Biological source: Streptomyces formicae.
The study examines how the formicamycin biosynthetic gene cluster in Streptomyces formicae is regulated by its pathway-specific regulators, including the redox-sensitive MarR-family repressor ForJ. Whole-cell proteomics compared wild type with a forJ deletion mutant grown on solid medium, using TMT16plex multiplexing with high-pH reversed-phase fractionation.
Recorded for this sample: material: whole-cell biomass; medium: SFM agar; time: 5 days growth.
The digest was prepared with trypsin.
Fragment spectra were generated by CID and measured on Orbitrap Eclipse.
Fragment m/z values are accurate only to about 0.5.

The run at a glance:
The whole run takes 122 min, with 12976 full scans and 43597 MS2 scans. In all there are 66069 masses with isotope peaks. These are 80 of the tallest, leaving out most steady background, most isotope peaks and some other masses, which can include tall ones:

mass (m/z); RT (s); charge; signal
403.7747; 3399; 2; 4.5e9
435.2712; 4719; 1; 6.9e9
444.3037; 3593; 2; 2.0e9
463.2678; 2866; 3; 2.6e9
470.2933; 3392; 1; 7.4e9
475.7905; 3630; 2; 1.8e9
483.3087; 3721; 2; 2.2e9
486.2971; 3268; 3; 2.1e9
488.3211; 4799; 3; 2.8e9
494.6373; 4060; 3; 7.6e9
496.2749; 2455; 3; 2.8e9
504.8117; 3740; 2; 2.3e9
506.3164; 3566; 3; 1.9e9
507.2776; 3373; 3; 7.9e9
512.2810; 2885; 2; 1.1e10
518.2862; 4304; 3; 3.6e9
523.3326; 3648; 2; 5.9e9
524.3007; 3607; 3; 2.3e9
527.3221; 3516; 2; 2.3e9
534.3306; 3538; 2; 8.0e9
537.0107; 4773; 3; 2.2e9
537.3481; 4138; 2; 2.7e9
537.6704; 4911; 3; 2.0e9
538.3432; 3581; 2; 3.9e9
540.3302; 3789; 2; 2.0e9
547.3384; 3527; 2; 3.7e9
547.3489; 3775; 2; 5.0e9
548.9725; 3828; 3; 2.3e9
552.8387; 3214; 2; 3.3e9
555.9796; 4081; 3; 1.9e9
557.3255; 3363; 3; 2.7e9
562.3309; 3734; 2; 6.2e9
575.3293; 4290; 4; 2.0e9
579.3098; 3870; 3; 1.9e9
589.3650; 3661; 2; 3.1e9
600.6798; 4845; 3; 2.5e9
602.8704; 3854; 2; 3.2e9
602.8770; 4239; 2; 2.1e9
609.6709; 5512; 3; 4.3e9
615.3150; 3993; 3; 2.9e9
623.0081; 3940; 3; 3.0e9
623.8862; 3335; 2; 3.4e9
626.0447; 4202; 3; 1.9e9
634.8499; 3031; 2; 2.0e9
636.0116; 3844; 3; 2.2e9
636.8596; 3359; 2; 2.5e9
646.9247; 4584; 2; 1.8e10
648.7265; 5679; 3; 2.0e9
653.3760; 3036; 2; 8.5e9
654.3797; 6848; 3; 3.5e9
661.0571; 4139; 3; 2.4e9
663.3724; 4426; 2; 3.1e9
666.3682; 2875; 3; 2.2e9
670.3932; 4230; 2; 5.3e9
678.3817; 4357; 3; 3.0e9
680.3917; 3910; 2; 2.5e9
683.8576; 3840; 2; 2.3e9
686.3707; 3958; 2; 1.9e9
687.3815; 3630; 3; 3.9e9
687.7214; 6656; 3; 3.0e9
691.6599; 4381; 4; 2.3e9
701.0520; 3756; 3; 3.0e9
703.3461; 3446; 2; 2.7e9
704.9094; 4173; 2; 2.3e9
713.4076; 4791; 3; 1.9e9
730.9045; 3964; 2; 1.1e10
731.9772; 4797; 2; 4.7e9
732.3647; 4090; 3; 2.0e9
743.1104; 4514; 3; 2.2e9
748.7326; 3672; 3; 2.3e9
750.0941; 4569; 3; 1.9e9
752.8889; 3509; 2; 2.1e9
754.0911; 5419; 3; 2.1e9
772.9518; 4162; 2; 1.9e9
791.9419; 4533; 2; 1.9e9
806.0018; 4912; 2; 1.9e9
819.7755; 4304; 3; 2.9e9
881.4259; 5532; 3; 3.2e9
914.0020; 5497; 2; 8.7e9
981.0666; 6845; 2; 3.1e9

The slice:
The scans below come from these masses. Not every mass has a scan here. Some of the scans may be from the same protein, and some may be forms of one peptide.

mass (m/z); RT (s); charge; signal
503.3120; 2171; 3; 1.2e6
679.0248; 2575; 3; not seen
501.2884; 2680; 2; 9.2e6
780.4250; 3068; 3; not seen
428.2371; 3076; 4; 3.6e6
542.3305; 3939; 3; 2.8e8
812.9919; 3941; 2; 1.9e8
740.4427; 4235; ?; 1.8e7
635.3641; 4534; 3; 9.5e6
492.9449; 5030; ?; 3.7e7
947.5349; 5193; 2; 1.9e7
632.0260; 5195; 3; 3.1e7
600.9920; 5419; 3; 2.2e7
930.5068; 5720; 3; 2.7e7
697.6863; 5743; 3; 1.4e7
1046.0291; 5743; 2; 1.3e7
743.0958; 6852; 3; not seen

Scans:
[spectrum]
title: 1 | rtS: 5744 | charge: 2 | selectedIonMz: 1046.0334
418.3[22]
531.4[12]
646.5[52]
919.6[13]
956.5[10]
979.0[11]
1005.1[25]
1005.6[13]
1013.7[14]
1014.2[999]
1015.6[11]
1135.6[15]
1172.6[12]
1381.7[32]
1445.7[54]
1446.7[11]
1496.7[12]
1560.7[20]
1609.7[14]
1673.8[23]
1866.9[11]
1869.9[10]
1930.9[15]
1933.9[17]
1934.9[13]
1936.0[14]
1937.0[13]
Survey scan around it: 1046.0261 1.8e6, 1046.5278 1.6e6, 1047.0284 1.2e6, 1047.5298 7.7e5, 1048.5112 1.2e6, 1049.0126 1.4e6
Peak assignments: 1445.7 y12, 1560.7 y13, 1673.8 y14, 418.3 b1, 531.4 b2, 646.5 b3, 919.6 b5, 1135.6 b7, 1446.7 y12 isotope
Top hit: (+304.21)-LLDC(+57.02)LSEM(+15.99)LSSSPYR
Confidence in the match: 65%
Next best: nothing close

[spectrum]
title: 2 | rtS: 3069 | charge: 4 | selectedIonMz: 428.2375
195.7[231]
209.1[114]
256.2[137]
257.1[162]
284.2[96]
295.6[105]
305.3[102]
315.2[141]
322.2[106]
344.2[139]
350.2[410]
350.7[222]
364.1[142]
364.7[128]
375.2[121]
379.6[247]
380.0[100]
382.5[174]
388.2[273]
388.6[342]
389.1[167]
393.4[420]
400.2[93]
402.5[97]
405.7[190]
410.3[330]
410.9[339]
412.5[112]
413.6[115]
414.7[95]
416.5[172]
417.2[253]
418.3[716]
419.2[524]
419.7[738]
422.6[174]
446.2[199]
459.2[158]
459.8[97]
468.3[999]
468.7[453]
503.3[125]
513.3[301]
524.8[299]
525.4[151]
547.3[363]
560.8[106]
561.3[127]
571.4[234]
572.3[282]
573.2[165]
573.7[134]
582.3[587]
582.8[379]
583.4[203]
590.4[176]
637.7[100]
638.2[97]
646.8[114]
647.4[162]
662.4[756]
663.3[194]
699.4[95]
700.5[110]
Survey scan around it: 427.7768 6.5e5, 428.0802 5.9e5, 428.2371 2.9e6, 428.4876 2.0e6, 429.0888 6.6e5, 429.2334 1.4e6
Peak assignments: 375.2 y3, 446.2 y4, 503.3 y5, 590.4 y6, 295.6 y6^2, 468.3 y9^2, 524.8 y10^2, 350.2 y10^3, 582.3 y11^2, 388.6 y11^3, 646.8 y12^2, 418.3 b1, 547.3 b2, 662.4 b3, 560.8 b7^2, 663.3 b3 isotope
Top hit: (+304.21)-IEDLAHHSGATVR
Confidence in the match: 99%
Next best: nothing close

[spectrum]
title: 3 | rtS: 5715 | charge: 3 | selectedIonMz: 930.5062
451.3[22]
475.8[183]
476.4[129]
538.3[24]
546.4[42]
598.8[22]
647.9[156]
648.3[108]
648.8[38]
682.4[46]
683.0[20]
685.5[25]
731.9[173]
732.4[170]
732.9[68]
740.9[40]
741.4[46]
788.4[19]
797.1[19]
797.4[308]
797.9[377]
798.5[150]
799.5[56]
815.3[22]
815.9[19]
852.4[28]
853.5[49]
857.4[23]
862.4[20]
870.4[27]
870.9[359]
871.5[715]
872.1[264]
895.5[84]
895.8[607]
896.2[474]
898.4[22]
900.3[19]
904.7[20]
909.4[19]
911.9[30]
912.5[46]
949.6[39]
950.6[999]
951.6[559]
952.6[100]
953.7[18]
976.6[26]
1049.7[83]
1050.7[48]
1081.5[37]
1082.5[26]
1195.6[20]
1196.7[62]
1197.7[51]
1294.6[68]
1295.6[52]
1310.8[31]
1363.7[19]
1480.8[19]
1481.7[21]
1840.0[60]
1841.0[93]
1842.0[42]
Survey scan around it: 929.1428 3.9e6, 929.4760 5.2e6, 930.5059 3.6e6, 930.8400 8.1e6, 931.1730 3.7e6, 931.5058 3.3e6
Peak assignments: 451.3 y1, 538.3 y2, 685.5 y3, 853.5 y5, 950.6 y6, 475.8 y6^2, 1049.7 y7, 1196.7 y8, 852.4 b5, 1081.5 b8, 1195.6 b9, 1294.6 b10, 647.9 b10^2, 1480.8 b12, 740.9 b12^2, 797.4 b13^2, 870.9 b14^2, 1840.0 b15, 1363.7 b11-18, 682.4 b11-18^2, 731.9 b12-18^2, 951.6 y6 isotope, 1050.7 y7 isotope, 1082.5 b8 isotope, 1197.7 y8 isotope, 1295.6 b10 isotope, 1481.7 b12 isotope
Top hit: (+304.21)-EAM(+15.99)EATGANVSVLFVPPAFSK(+304.21)
Confidence in the match: 99%
Next best: nothing close

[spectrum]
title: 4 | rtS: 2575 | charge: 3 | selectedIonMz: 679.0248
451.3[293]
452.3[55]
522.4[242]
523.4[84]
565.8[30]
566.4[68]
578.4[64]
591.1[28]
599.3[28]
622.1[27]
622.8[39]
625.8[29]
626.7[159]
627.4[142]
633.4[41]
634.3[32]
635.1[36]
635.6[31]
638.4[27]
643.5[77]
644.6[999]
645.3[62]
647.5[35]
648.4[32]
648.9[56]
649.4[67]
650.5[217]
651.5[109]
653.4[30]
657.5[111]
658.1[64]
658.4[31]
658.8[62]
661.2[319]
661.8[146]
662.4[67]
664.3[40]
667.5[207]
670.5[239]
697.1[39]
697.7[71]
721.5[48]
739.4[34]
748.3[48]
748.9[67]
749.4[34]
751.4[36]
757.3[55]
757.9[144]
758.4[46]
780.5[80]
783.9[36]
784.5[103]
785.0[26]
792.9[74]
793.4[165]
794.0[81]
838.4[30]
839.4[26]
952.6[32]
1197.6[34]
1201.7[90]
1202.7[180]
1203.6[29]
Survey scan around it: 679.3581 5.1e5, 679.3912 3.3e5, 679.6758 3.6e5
Peak assignments: 451.3 y1, 522.4 y2, 650.5 y3, 721.5 y4, 1197.6 y10, 739.4 b8, 838.4 b9, 792.9 b18^2, 452.3 y1 isotope, 523.4 y2 isotope, 651.5 y3 isotope
Top hit: TMGHAGAIVSGSSGTAQAK(+304.21)
Confidence in the match: 85%
Next best: nothing close

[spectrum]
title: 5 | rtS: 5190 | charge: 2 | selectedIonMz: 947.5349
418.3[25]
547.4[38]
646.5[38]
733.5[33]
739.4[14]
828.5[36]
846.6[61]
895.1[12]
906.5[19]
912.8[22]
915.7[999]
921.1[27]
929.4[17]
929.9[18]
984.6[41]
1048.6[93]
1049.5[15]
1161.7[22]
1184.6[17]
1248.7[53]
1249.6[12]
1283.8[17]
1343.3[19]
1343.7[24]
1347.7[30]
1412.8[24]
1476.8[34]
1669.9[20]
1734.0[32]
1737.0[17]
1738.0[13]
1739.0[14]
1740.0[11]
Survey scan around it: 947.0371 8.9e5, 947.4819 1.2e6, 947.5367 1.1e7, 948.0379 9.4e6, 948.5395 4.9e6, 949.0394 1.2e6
Peak assignments: 1048.6 y10, 1161.7 y11, 1248.7 y12, 1347.7 y13, 1476.8 y14, 418.3 b1, 547.4 b2, 646.5 b3, 733.5 b4, 846.6 b5, 828.5 b5-18, 915.7 a6, 1049.5 y10 isotope, 1249.6 y12 isotope
Top hit: (+304.21)-LEVSLPSSLGM(+15.99)TIAR
Confidence in the match: 45%
Next best: (+304.21)-LEVSLPSSLGM(+15.99)TLAR 45%
These differ only by I and L, which have the same mass.

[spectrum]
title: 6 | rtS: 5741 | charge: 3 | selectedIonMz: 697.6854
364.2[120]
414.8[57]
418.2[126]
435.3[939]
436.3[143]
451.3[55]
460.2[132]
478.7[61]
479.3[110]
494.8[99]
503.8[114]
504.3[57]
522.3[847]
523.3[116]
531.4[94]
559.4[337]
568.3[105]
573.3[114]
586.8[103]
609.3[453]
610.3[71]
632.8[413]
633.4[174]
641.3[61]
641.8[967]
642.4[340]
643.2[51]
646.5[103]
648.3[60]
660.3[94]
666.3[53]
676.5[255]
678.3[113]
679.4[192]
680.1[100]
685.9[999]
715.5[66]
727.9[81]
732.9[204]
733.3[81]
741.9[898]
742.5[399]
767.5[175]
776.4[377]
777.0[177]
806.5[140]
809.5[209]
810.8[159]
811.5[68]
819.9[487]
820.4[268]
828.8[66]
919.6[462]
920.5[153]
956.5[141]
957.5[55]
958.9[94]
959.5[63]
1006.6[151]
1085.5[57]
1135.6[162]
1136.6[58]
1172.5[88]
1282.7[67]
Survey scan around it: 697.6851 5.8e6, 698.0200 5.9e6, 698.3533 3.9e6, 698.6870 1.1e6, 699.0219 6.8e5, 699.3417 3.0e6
Peak assignments: 435.3 y3, 522.3 y4, 609.3 y5, 809.5 y7, 956.5 y8, 478.7 y8^2, 1085.5 y9, 1172.5 y10, 586.8 y10^2, 531.4 b2, 646.5 b3, 806.5 b4, 919.6 b5, 1006.6 b6, 503.8 b6^2, 1135.6 b7, 568.3 b7^2, 1282.7 b8, 641.8 b8^2, 741.9 b10^2, 958.9 b14^2, 504.3 y4-18, 678.3 y6-18, 679.4 y6-17, 559.4 b7-18^2, 632.8 b8-18^2, 732.9 b10-18^2, 776.4 b11-18^2, 819.9 b12-18^2, 436.3 y3 isotope, 523.3 y4 isotope, 610.3 y5 isotope, 920.5 b5 isotope, 957.5 y8 isotope, 1136.6 b7 isotope
Top hit: (+304.21)-LLDC(+57.02)LSEM(+15.99)LSSSPYR
Confidence in the match: 99%
Next best: nothing close

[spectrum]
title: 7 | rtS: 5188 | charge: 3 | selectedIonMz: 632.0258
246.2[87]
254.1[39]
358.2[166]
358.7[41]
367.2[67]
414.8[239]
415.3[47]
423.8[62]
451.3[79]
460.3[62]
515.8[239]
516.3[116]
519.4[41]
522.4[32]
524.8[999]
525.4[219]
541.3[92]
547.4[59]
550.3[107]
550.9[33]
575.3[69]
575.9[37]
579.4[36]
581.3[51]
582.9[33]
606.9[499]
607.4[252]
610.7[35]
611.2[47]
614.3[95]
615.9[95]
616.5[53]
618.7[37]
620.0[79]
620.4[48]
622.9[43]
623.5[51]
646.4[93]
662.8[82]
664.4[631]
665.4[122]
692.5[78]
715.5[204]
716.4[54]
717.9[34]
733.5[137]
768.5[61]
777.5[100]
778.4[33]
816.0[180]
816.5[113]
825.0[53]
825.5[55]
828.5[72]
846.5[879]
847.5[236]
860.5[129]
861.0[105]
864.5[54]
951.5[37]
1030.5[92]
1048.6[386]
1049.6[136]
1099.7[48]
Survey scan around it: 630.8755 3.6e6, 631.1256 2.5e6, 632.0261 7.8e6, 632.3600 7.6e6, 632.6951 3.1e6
Peak assignments: 246.2 y2, 460.3 y4, 607.4 y5, 664.4 y6, 777.5 y7, 864.5 y8, 951.5 y9, 1048.6 y10, 524.8 y10^2, 581.3 y11^2, 547.4 b2, 646.4 b3, 733.5 b4, 846.5 b5, 768.5 b12^2, 825.0 b13^2, 860.5 b14^2, 715.5 b4-18, 828.5 b5-18, 1099.7 b8-18, 550.3 b8-18^2, 606.9 b9-18^2, 816.0 b13-18^2, 519.4 a2, 515.8 b7^2 or y10-18^2, 615.9 b9^2 or y12-18^2, 1030.5 b7 or y10-18, 665.4 y6 isotope, 716.4 b4-18 isotope, 778.4 y7 isotope, 847.5 b5 isotope, 1049.6 y10 isotope
Top hit: (+304.21)-LEVSLPSSLGM(+15.99)TIAR
Confidence in the match: 50%
Next best: (+304.21)-LEVSLPSSLGM(+15.99)TLAR 50%
These differ only by I and L, which have the same mass.

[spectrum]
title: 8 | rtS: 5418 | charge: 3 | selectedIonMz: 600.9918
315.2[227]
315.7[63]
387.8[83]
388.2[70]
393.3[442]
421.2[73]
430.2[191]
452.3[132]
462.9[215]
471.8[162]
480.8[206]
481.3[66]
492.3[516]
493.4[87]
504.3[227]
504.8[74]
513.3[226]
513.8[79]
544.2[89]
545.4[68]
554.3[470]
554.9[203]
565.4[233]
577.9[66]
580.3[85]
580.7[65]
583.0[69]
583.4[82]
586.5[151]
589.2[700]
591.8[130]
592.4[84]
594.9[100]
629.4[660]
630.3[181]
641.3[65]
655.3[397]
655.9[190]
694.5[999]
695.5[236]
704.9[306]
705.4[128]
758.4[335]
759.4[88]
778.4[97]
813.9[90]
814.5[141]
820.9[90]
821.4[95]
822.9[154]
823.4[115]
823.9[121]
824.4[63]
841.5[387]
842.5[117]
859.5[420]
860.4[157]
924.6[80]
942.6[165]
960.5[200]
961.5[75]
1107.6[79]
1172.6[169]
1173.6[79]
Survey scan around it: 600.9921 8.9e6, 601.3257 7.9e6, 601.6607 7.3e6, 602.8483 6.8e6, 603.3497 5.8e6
Peak assignments: 393.3 y3, 492.3 y4, 629.4 y5, 758.4 y6, 859.5 y7, 430.2 y7^2, 960.5 y8, 480.8 y8^2, 1107.6 y9, 554.3 y9^2, 452.3 b1, 565.4 b2, 694.5 b3, 841.5 b4, 942.6 b5, 1172.6 b7, 655.3 b8^2, 704.9 b9^2, 778.4 b10^2, 813.9 b11^2, 924.6 b5-18, 513.3 b6-18^2, 577.9 b7-18^2, 471.8 y8-18^2 or b5^2, 493.4 y4 isotope, 630.3 y5 isotope, 695.5 b3 isotope, 759.4 y6 isotope, 842.5 b4 isotope, 860.4 y7 isotope, 961.5 y8 isotope, 1173.6 b7 isotope
Top hit: (+304.21)-FLEFTTEHVFAR
Confidence in the match: 99%
Next best: nothing close

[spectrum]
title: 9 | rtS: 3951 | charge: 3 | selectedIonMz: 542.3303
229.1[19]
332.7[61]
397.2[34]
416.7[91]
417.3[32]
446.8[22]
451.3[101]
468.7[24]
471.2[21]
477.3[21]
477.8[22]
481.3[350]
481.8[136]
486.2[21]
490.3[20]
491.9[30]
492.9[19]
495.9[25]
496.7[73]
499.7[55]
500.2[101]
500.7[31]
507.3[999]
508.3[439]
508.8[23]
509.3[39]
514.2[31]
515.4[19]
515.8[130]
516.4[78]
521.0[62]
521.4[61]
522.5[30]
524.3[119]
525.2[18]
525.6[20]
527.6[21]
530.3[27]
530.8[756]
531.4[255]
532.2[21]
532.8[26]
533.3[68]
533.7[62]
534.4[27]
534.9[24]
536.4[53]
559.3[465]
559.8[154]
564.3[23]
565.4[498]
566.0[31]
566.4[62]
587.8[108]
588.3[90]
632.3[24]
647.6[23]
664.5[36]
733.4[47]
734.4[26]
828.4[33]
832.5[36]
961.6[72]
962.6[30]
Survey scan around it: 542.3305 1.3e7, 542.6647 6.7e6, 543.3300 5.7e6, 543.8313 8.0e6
Peak assignments: 451.3 y1, 565.4 y3, 664.5 y4, 446.8 y6^2, 733.4 b4, 832.5 b5, 416.7 b5^2, 961.6 b6, 481.3 b6^2, 530.8 b7^2, 559.3 b8^2, 588.3 b9^2, 507.3 a2, 734.4 b4 isotope, 962.6 b6 isotope
Top hit: (+304.21)-ETVVVEVGGK(+304.21)
Confidence in the match: 99%
Next best: nothing close

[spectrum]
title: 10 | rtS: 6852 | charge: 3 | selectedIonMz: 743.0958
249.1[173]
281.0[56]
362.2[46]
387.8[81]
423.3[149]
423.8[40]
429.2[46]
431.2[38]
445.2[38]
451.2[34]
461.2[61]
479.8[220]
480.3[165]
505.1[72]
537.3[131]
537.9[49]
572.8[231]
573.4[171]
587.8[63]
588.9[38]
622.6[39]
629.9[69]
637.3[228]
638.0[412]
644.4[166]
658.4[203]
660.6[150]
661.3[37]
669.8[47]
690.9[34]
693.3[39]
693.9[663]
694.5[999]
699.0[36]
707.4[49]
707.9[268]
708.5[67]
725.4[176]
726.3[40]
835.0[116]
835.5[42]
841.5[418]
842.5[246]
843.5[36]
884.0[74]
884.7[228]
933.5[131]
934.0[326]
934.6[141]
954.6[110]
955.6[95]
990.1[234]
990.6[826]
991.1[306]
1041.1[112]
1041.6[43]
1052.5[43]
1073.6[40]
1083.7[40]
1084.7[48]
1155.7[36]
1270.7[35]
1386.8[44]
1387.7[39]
Peak assignments: 249.1 y2, 362.2 y3, 461.2 y4, 841.5 y8, 954.6 y9, 1083.7 y10, 387.8 b5^2, 423.3 b6^2, 479.8 b7^2, 1073.6 b8, 537.3 b8^2, 572.8 b9^2, 637.3 b10^2, 1386.8 b11, 693.9 b11^2, 835.0 b14^2, 884.0 b15^2, 934.0 b16^2, 990.6 b17^2, 842.5 y8 isotope, 1387.7 b11 isotope
Top hit: (+304.21)-AAVVEAIDAEIPLAVVITE
Confidence in the match: 90%
Next best: nothing close

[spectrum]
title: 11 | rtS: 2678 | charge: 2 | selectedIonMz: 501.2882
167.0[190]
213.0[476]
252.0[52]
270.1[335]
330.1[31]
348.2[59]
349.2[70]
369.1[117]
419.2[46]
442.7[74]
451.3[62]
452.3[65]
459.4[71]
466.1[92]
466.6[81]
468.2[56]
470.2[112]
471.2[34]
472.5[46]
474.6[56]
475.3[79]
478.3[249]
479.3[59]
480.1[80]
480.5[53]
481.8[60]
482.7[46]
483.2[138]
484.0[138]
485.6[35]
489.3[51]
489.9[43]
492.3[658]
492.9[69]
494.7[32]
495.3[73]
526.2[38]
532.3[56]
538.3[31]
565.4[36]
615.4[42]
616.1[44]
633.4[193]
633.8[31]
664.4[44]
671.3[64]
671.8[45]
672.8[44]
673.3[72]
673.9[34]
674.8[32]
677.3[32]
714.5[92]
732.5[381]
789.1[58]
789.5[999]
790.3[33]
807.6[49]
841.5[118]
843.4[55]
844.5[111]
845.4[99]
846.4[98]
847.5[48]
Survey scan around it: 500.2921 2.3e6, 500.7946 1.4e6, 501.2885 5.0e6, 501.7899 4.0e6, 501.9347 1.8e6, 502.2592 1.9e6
Peak assignments: 213.0 y2, 270.1 y3, 369.1 y4, 470.2 y5, 419.2 b1, 532.3 b2, 633.4 b3, 732.5 b4, 789.5 b5, 252.0 y3-18, 615.4 b3-18, 714.5 b4-18, 492.3 parent-18^2, 471.2 y5 isotope
Top hit: (+304.21)-NLTVGHG
Confidence in the match: 98%
Next best: nothing close

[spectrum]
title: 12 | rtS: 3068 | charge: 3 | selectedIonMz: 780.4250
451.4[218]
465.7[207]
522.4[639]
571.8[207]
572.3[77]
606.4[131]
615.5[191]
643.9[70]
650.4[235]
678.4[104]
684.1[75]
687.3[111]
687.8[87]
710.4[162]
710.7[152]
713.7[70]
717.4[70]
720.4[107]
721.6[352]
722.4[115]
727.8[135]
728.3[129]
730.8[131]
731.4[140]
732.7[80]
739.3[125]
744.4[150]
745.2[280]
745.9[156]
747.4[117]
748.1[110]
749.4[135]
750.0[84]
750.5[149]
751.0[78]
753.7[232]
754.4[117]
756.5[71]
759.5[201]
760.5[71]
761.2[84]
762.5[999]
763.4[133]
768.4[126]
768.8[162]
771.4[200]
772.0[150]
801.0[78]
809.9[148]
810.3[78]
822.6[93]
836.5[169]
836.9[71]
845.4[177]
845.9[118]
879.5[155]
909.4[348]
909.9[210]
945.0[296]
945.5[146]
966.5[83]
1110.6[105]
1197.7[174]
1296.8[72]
Compared with scan 4, this peptide measures about 304.20 Da heavier. Shared peaks include that scan's y1, y2, y3, y4 and y10. Moved by the same mass, divided by the ion's charge: scan 4's b18^2 to 945.0.
Peak assignments: 451.4 y1, 522.4 y2, 650.4 y3, 721.6 y4, 822.6 y5, 879.5 y6, 966.5 y7, 1110.6 y9, 1197.7 y10, 1296.8 y11, 731.4 b4, 571.8 b9^2, 615.5 b10^2, 643.9 b11^2, 687.8 b12^2, 730.8 b13^2, 759.5 b14^2, 809.9 b15^2, 845.4 b16^2, 909.4 b17^2, 945.0 b18^2, 606.4 b10-18^2, 678.4 b12-18^2, 750.5 b14-18^2, 801.0 b15-18^2, 836.5 b16-18^2, 722.4 y4 isotope
Top hit: (+304.21)-TMGHAGAIVSGSSGTAQAK(+304.21)
Confidence in the match: 99%
Next best: nothing close

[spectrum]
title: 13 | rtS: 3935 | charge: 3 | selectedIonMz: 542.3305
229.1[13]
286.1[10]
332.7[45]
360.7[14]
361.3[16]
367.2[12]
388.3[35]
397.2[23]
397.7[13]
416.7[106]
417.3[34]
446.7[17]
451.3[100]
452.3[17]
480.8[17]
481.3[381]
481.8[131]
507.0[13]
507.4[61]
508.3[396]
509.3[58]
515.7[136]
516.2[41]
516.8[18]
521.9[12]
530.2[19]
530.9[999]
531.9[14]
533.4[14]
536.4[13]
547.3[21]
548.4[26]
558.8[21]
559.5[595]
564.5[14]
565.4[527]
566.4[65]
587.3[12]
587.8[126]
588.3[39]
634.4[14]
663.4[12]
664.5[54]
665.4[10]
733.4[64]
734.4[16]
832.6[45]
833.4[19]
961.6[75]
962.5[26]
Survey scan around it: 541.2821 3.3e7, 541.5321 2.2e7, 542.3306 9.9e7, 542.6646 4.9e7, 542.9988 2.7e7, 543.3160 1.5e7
Same precursor as scan 9 and at about the same time. Shared peaks include scan 9's b5^2, b6, b6^2, b7^2, b8^2, y1, y3 and y4.
Peak assignments: 451.3 y1, 508.3 y2, 565.4 y3, 664.5 y4, 332.7 y4^2, 397.2 y5^2, 733.4 b4, 832.6 b5, 416.7 b5^2, 961.6 b6, 481.3 b6^2, 530.9 b7^2, 559.5 b8^2, 587.8 b9^2, 547.3 y3-18, 548.4 y3-17, 388.3 y5-18^2, 507.4 a2, 452.3 y1 isotope, 509.3 y2 isotope, 566.4 y3 isotope, 665.4 y4 isotope, 734.4 b4 isotope, 833.4 b5 isotope, 962.5 b6 isotope
Top hit: (+304.21)-ETVVVEVGGK(+304.21)
Confidence in the match: 99%
Next best: nothing close

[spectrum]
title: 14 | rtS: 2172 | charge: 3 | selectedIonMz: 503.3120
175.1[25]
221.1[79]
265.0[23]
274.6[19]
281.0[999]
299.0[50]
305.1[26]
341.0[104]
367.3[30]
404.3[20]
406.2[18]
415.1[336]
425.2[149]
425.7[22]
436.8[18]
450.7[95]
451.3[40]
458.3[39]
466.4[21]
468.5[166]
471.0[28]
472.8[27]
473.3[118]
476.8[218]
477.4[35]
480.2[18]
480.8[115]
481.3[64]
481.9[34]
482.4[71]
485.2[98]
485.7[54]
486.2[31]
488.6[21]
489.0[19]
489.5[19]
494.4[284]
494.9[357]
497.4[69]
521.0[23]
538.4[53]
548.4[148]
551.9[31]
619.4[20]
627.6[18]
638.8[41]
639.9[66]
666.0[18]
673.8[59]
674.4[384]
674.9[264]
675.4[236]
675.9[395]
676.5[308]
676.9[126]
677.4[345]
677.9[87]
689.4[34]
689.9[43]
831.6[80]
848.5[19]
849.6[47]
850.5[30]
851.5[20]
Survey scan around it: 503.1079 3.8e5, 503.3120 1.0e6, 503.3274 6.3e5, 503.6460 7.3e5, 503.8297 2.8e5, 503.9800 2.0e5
Peak assignments: 451.3 y1, 551.9 y9^2, 477.4 b2, 619.4 b4, 676.5 b5, 367.3 b6^2, 480.8 y7^2 or b8^2, 548.4 y2 or b3
Top hit: (+304.21)-TAAAGGARPK(+304.21)
Confidence in the match: 85%
Next best: nothing close

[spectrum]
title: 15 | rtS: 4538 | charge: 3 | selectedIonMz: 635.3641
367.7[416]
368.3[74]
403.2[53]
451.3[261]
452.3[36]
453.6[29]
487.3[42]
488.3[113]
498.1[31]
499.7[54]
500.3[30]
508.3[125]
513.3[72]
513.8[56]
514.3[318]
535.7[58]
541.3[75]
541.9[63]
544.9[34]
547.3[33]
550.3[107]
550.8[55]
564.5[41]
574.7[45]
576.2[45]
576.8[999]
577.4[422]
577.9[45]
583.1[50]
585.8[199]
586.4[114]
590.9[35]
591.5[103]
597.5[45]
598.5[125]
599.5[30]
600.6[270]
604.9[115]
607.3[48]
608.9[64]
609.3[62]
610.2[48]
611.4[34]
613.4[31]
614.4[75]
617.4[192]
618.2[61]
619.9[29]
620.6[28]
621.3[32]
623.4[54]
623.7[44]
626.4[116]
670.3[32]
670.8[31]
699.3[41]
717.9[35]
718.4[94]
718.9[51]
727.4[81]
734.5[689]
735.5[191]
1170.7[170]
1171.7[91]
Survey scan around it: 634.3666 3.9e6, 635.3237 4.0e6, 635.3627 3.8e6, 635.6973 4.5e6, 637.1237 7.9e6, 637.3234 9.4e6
Peak assignments: 451.3 y1, 508.3 y2, 734.5 y4, 367.7 y4^2, 591.5 y9^2, 550.3 b8^2, 1170.7 b9, 585.8 b9^2, 727.4 b12^2, 576.8 b9-18^2, 718.4 b12-18^2, 452.3 y1 isotope, 735.5 y4 isotope, 1171.7 b9 isotope
Top hit: (+304.21)-VGYVAGFTAPEGK(+304.21)
Confidence in the match: 99%
Next best: nothing close

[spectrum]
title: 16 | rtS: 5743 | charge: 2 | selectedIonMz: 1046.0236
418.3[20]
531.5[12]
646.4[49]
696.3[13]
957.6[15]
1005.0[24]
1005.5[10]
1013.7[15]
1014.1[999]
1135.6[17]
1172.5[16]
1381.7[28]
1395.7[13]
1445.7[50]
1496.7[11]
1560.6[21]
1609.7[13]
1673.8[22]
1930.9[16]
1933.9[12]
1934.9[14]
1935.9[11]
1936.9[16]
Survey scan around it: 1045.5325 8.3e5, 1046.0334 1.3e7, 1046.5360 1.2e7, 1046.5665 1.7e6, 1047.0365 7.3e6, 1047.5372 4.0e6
Same neutral mass as scan 6, in a different charge state and at about the same time. Shared peaks include scan 6's b2, b3, b7 and y10.
Peak assignments: 696.3 y6, 1172.5 y10, 1445.7 y12, 1560.6 y13, 1673.8 y14, 418.3 b1, 531.5 b2, 646.4 b3, 1135.6 b7, 1395.7 b9
Top hit: (+304.21)-LLDC(+57.02)LSEM(+15.99)LSSSPYR
Confidence in the match: 90%
Next best: nothing close

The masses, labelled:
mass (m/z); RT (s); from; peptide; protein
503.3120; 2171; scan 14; (+304.21)-TAAAGGARPK(+304.21); biotin carboxylase (A0A291QF60)
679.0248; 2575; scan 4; TMGHAGAIVSGSSGTAQAK(+304.21); sucD
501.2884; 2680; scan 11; (+304.21)-NLTVGHG; groEL
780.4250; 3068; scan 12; (+304.21)-TMGHAGAIVSGSSGTAQAK(+304.21); sucD
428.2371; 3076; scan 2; (+304.21)-IEDLAHHSGATVR; MerR family transcriptional regulator (A0ABY3WU52)
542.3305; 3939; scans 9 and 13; (+304.21)-ETVVVEVGGK(+304.21); biotin carboxylase (A0A291QF60)
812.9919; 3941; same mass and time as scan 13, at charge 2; (+304.21)-ETVVVEVGGK(+304.21); biotin carboxylase (A0A291QF60)
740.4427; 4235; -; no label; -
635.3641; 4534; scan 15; (+304.21)-VGYVAGFTAPEGK(+304.21); sucD
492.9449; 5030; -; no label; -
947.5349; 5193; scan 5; (+304.21)-LEVSLPSSLGM(+15.99)TIAR (I or L uncertain); biotin carboxylase (A0A291QF60)
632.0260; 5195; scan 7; (+304.21)-LEVSLPSSLGM(+15.99)TIAR (I or L uncertain); biotin carboxylase (A0A291QF60)
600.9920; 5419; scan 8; (+304.21)-FLEFTTEHVFAR; MerR family transcriptional regulator (A0ABY3WU52)
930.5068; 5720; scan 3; (+304.21)-EAM(+15.99)EATGANVSVLFVPPAFSK(+304.21); sucD
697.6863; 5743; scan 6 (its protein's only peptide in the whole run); (+304.21)-LLDC(+57.02)LSEM(+15.99)LSSSPYR; TetR/AcrR family transcriptional regulator (A0ABY3WT36) (rests on one peptide)
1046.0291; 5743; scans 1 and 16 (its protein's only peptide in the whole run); (+304.21)-LLDC(+57.02)LSEM(+15.99)LSSSPYR; TetR/AcrR family transcriptional regulator (A0ABY3WT36) (rests on one peptide)
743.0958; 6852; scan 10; (+304.21)-AAVVEAIDAEIPLAVVITE; sucD

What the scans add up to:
- Scans 2 and 8: 2 peptides of MerR family transcriptional regulator (J4032_36245, A0ABY3WU52). These scans cover residues 10-22 and 183-194 of its 312 residues.
- Scans 3, 4, 10, 12 and 15: 4 peptides of Succinate--CoA ligase [ADP-forming] subunit alpha (sucD, A0A291QEC2). These scans cover residues 63-102 and 235-266 of its 294 residues.
- Scans 5, 7, 9, 13 and 14: 3 peptides of biotin carboxylase (KY5_5057c, A0A291QF60). These scans cover residues 473-482 and 484-508 of its 591 residues.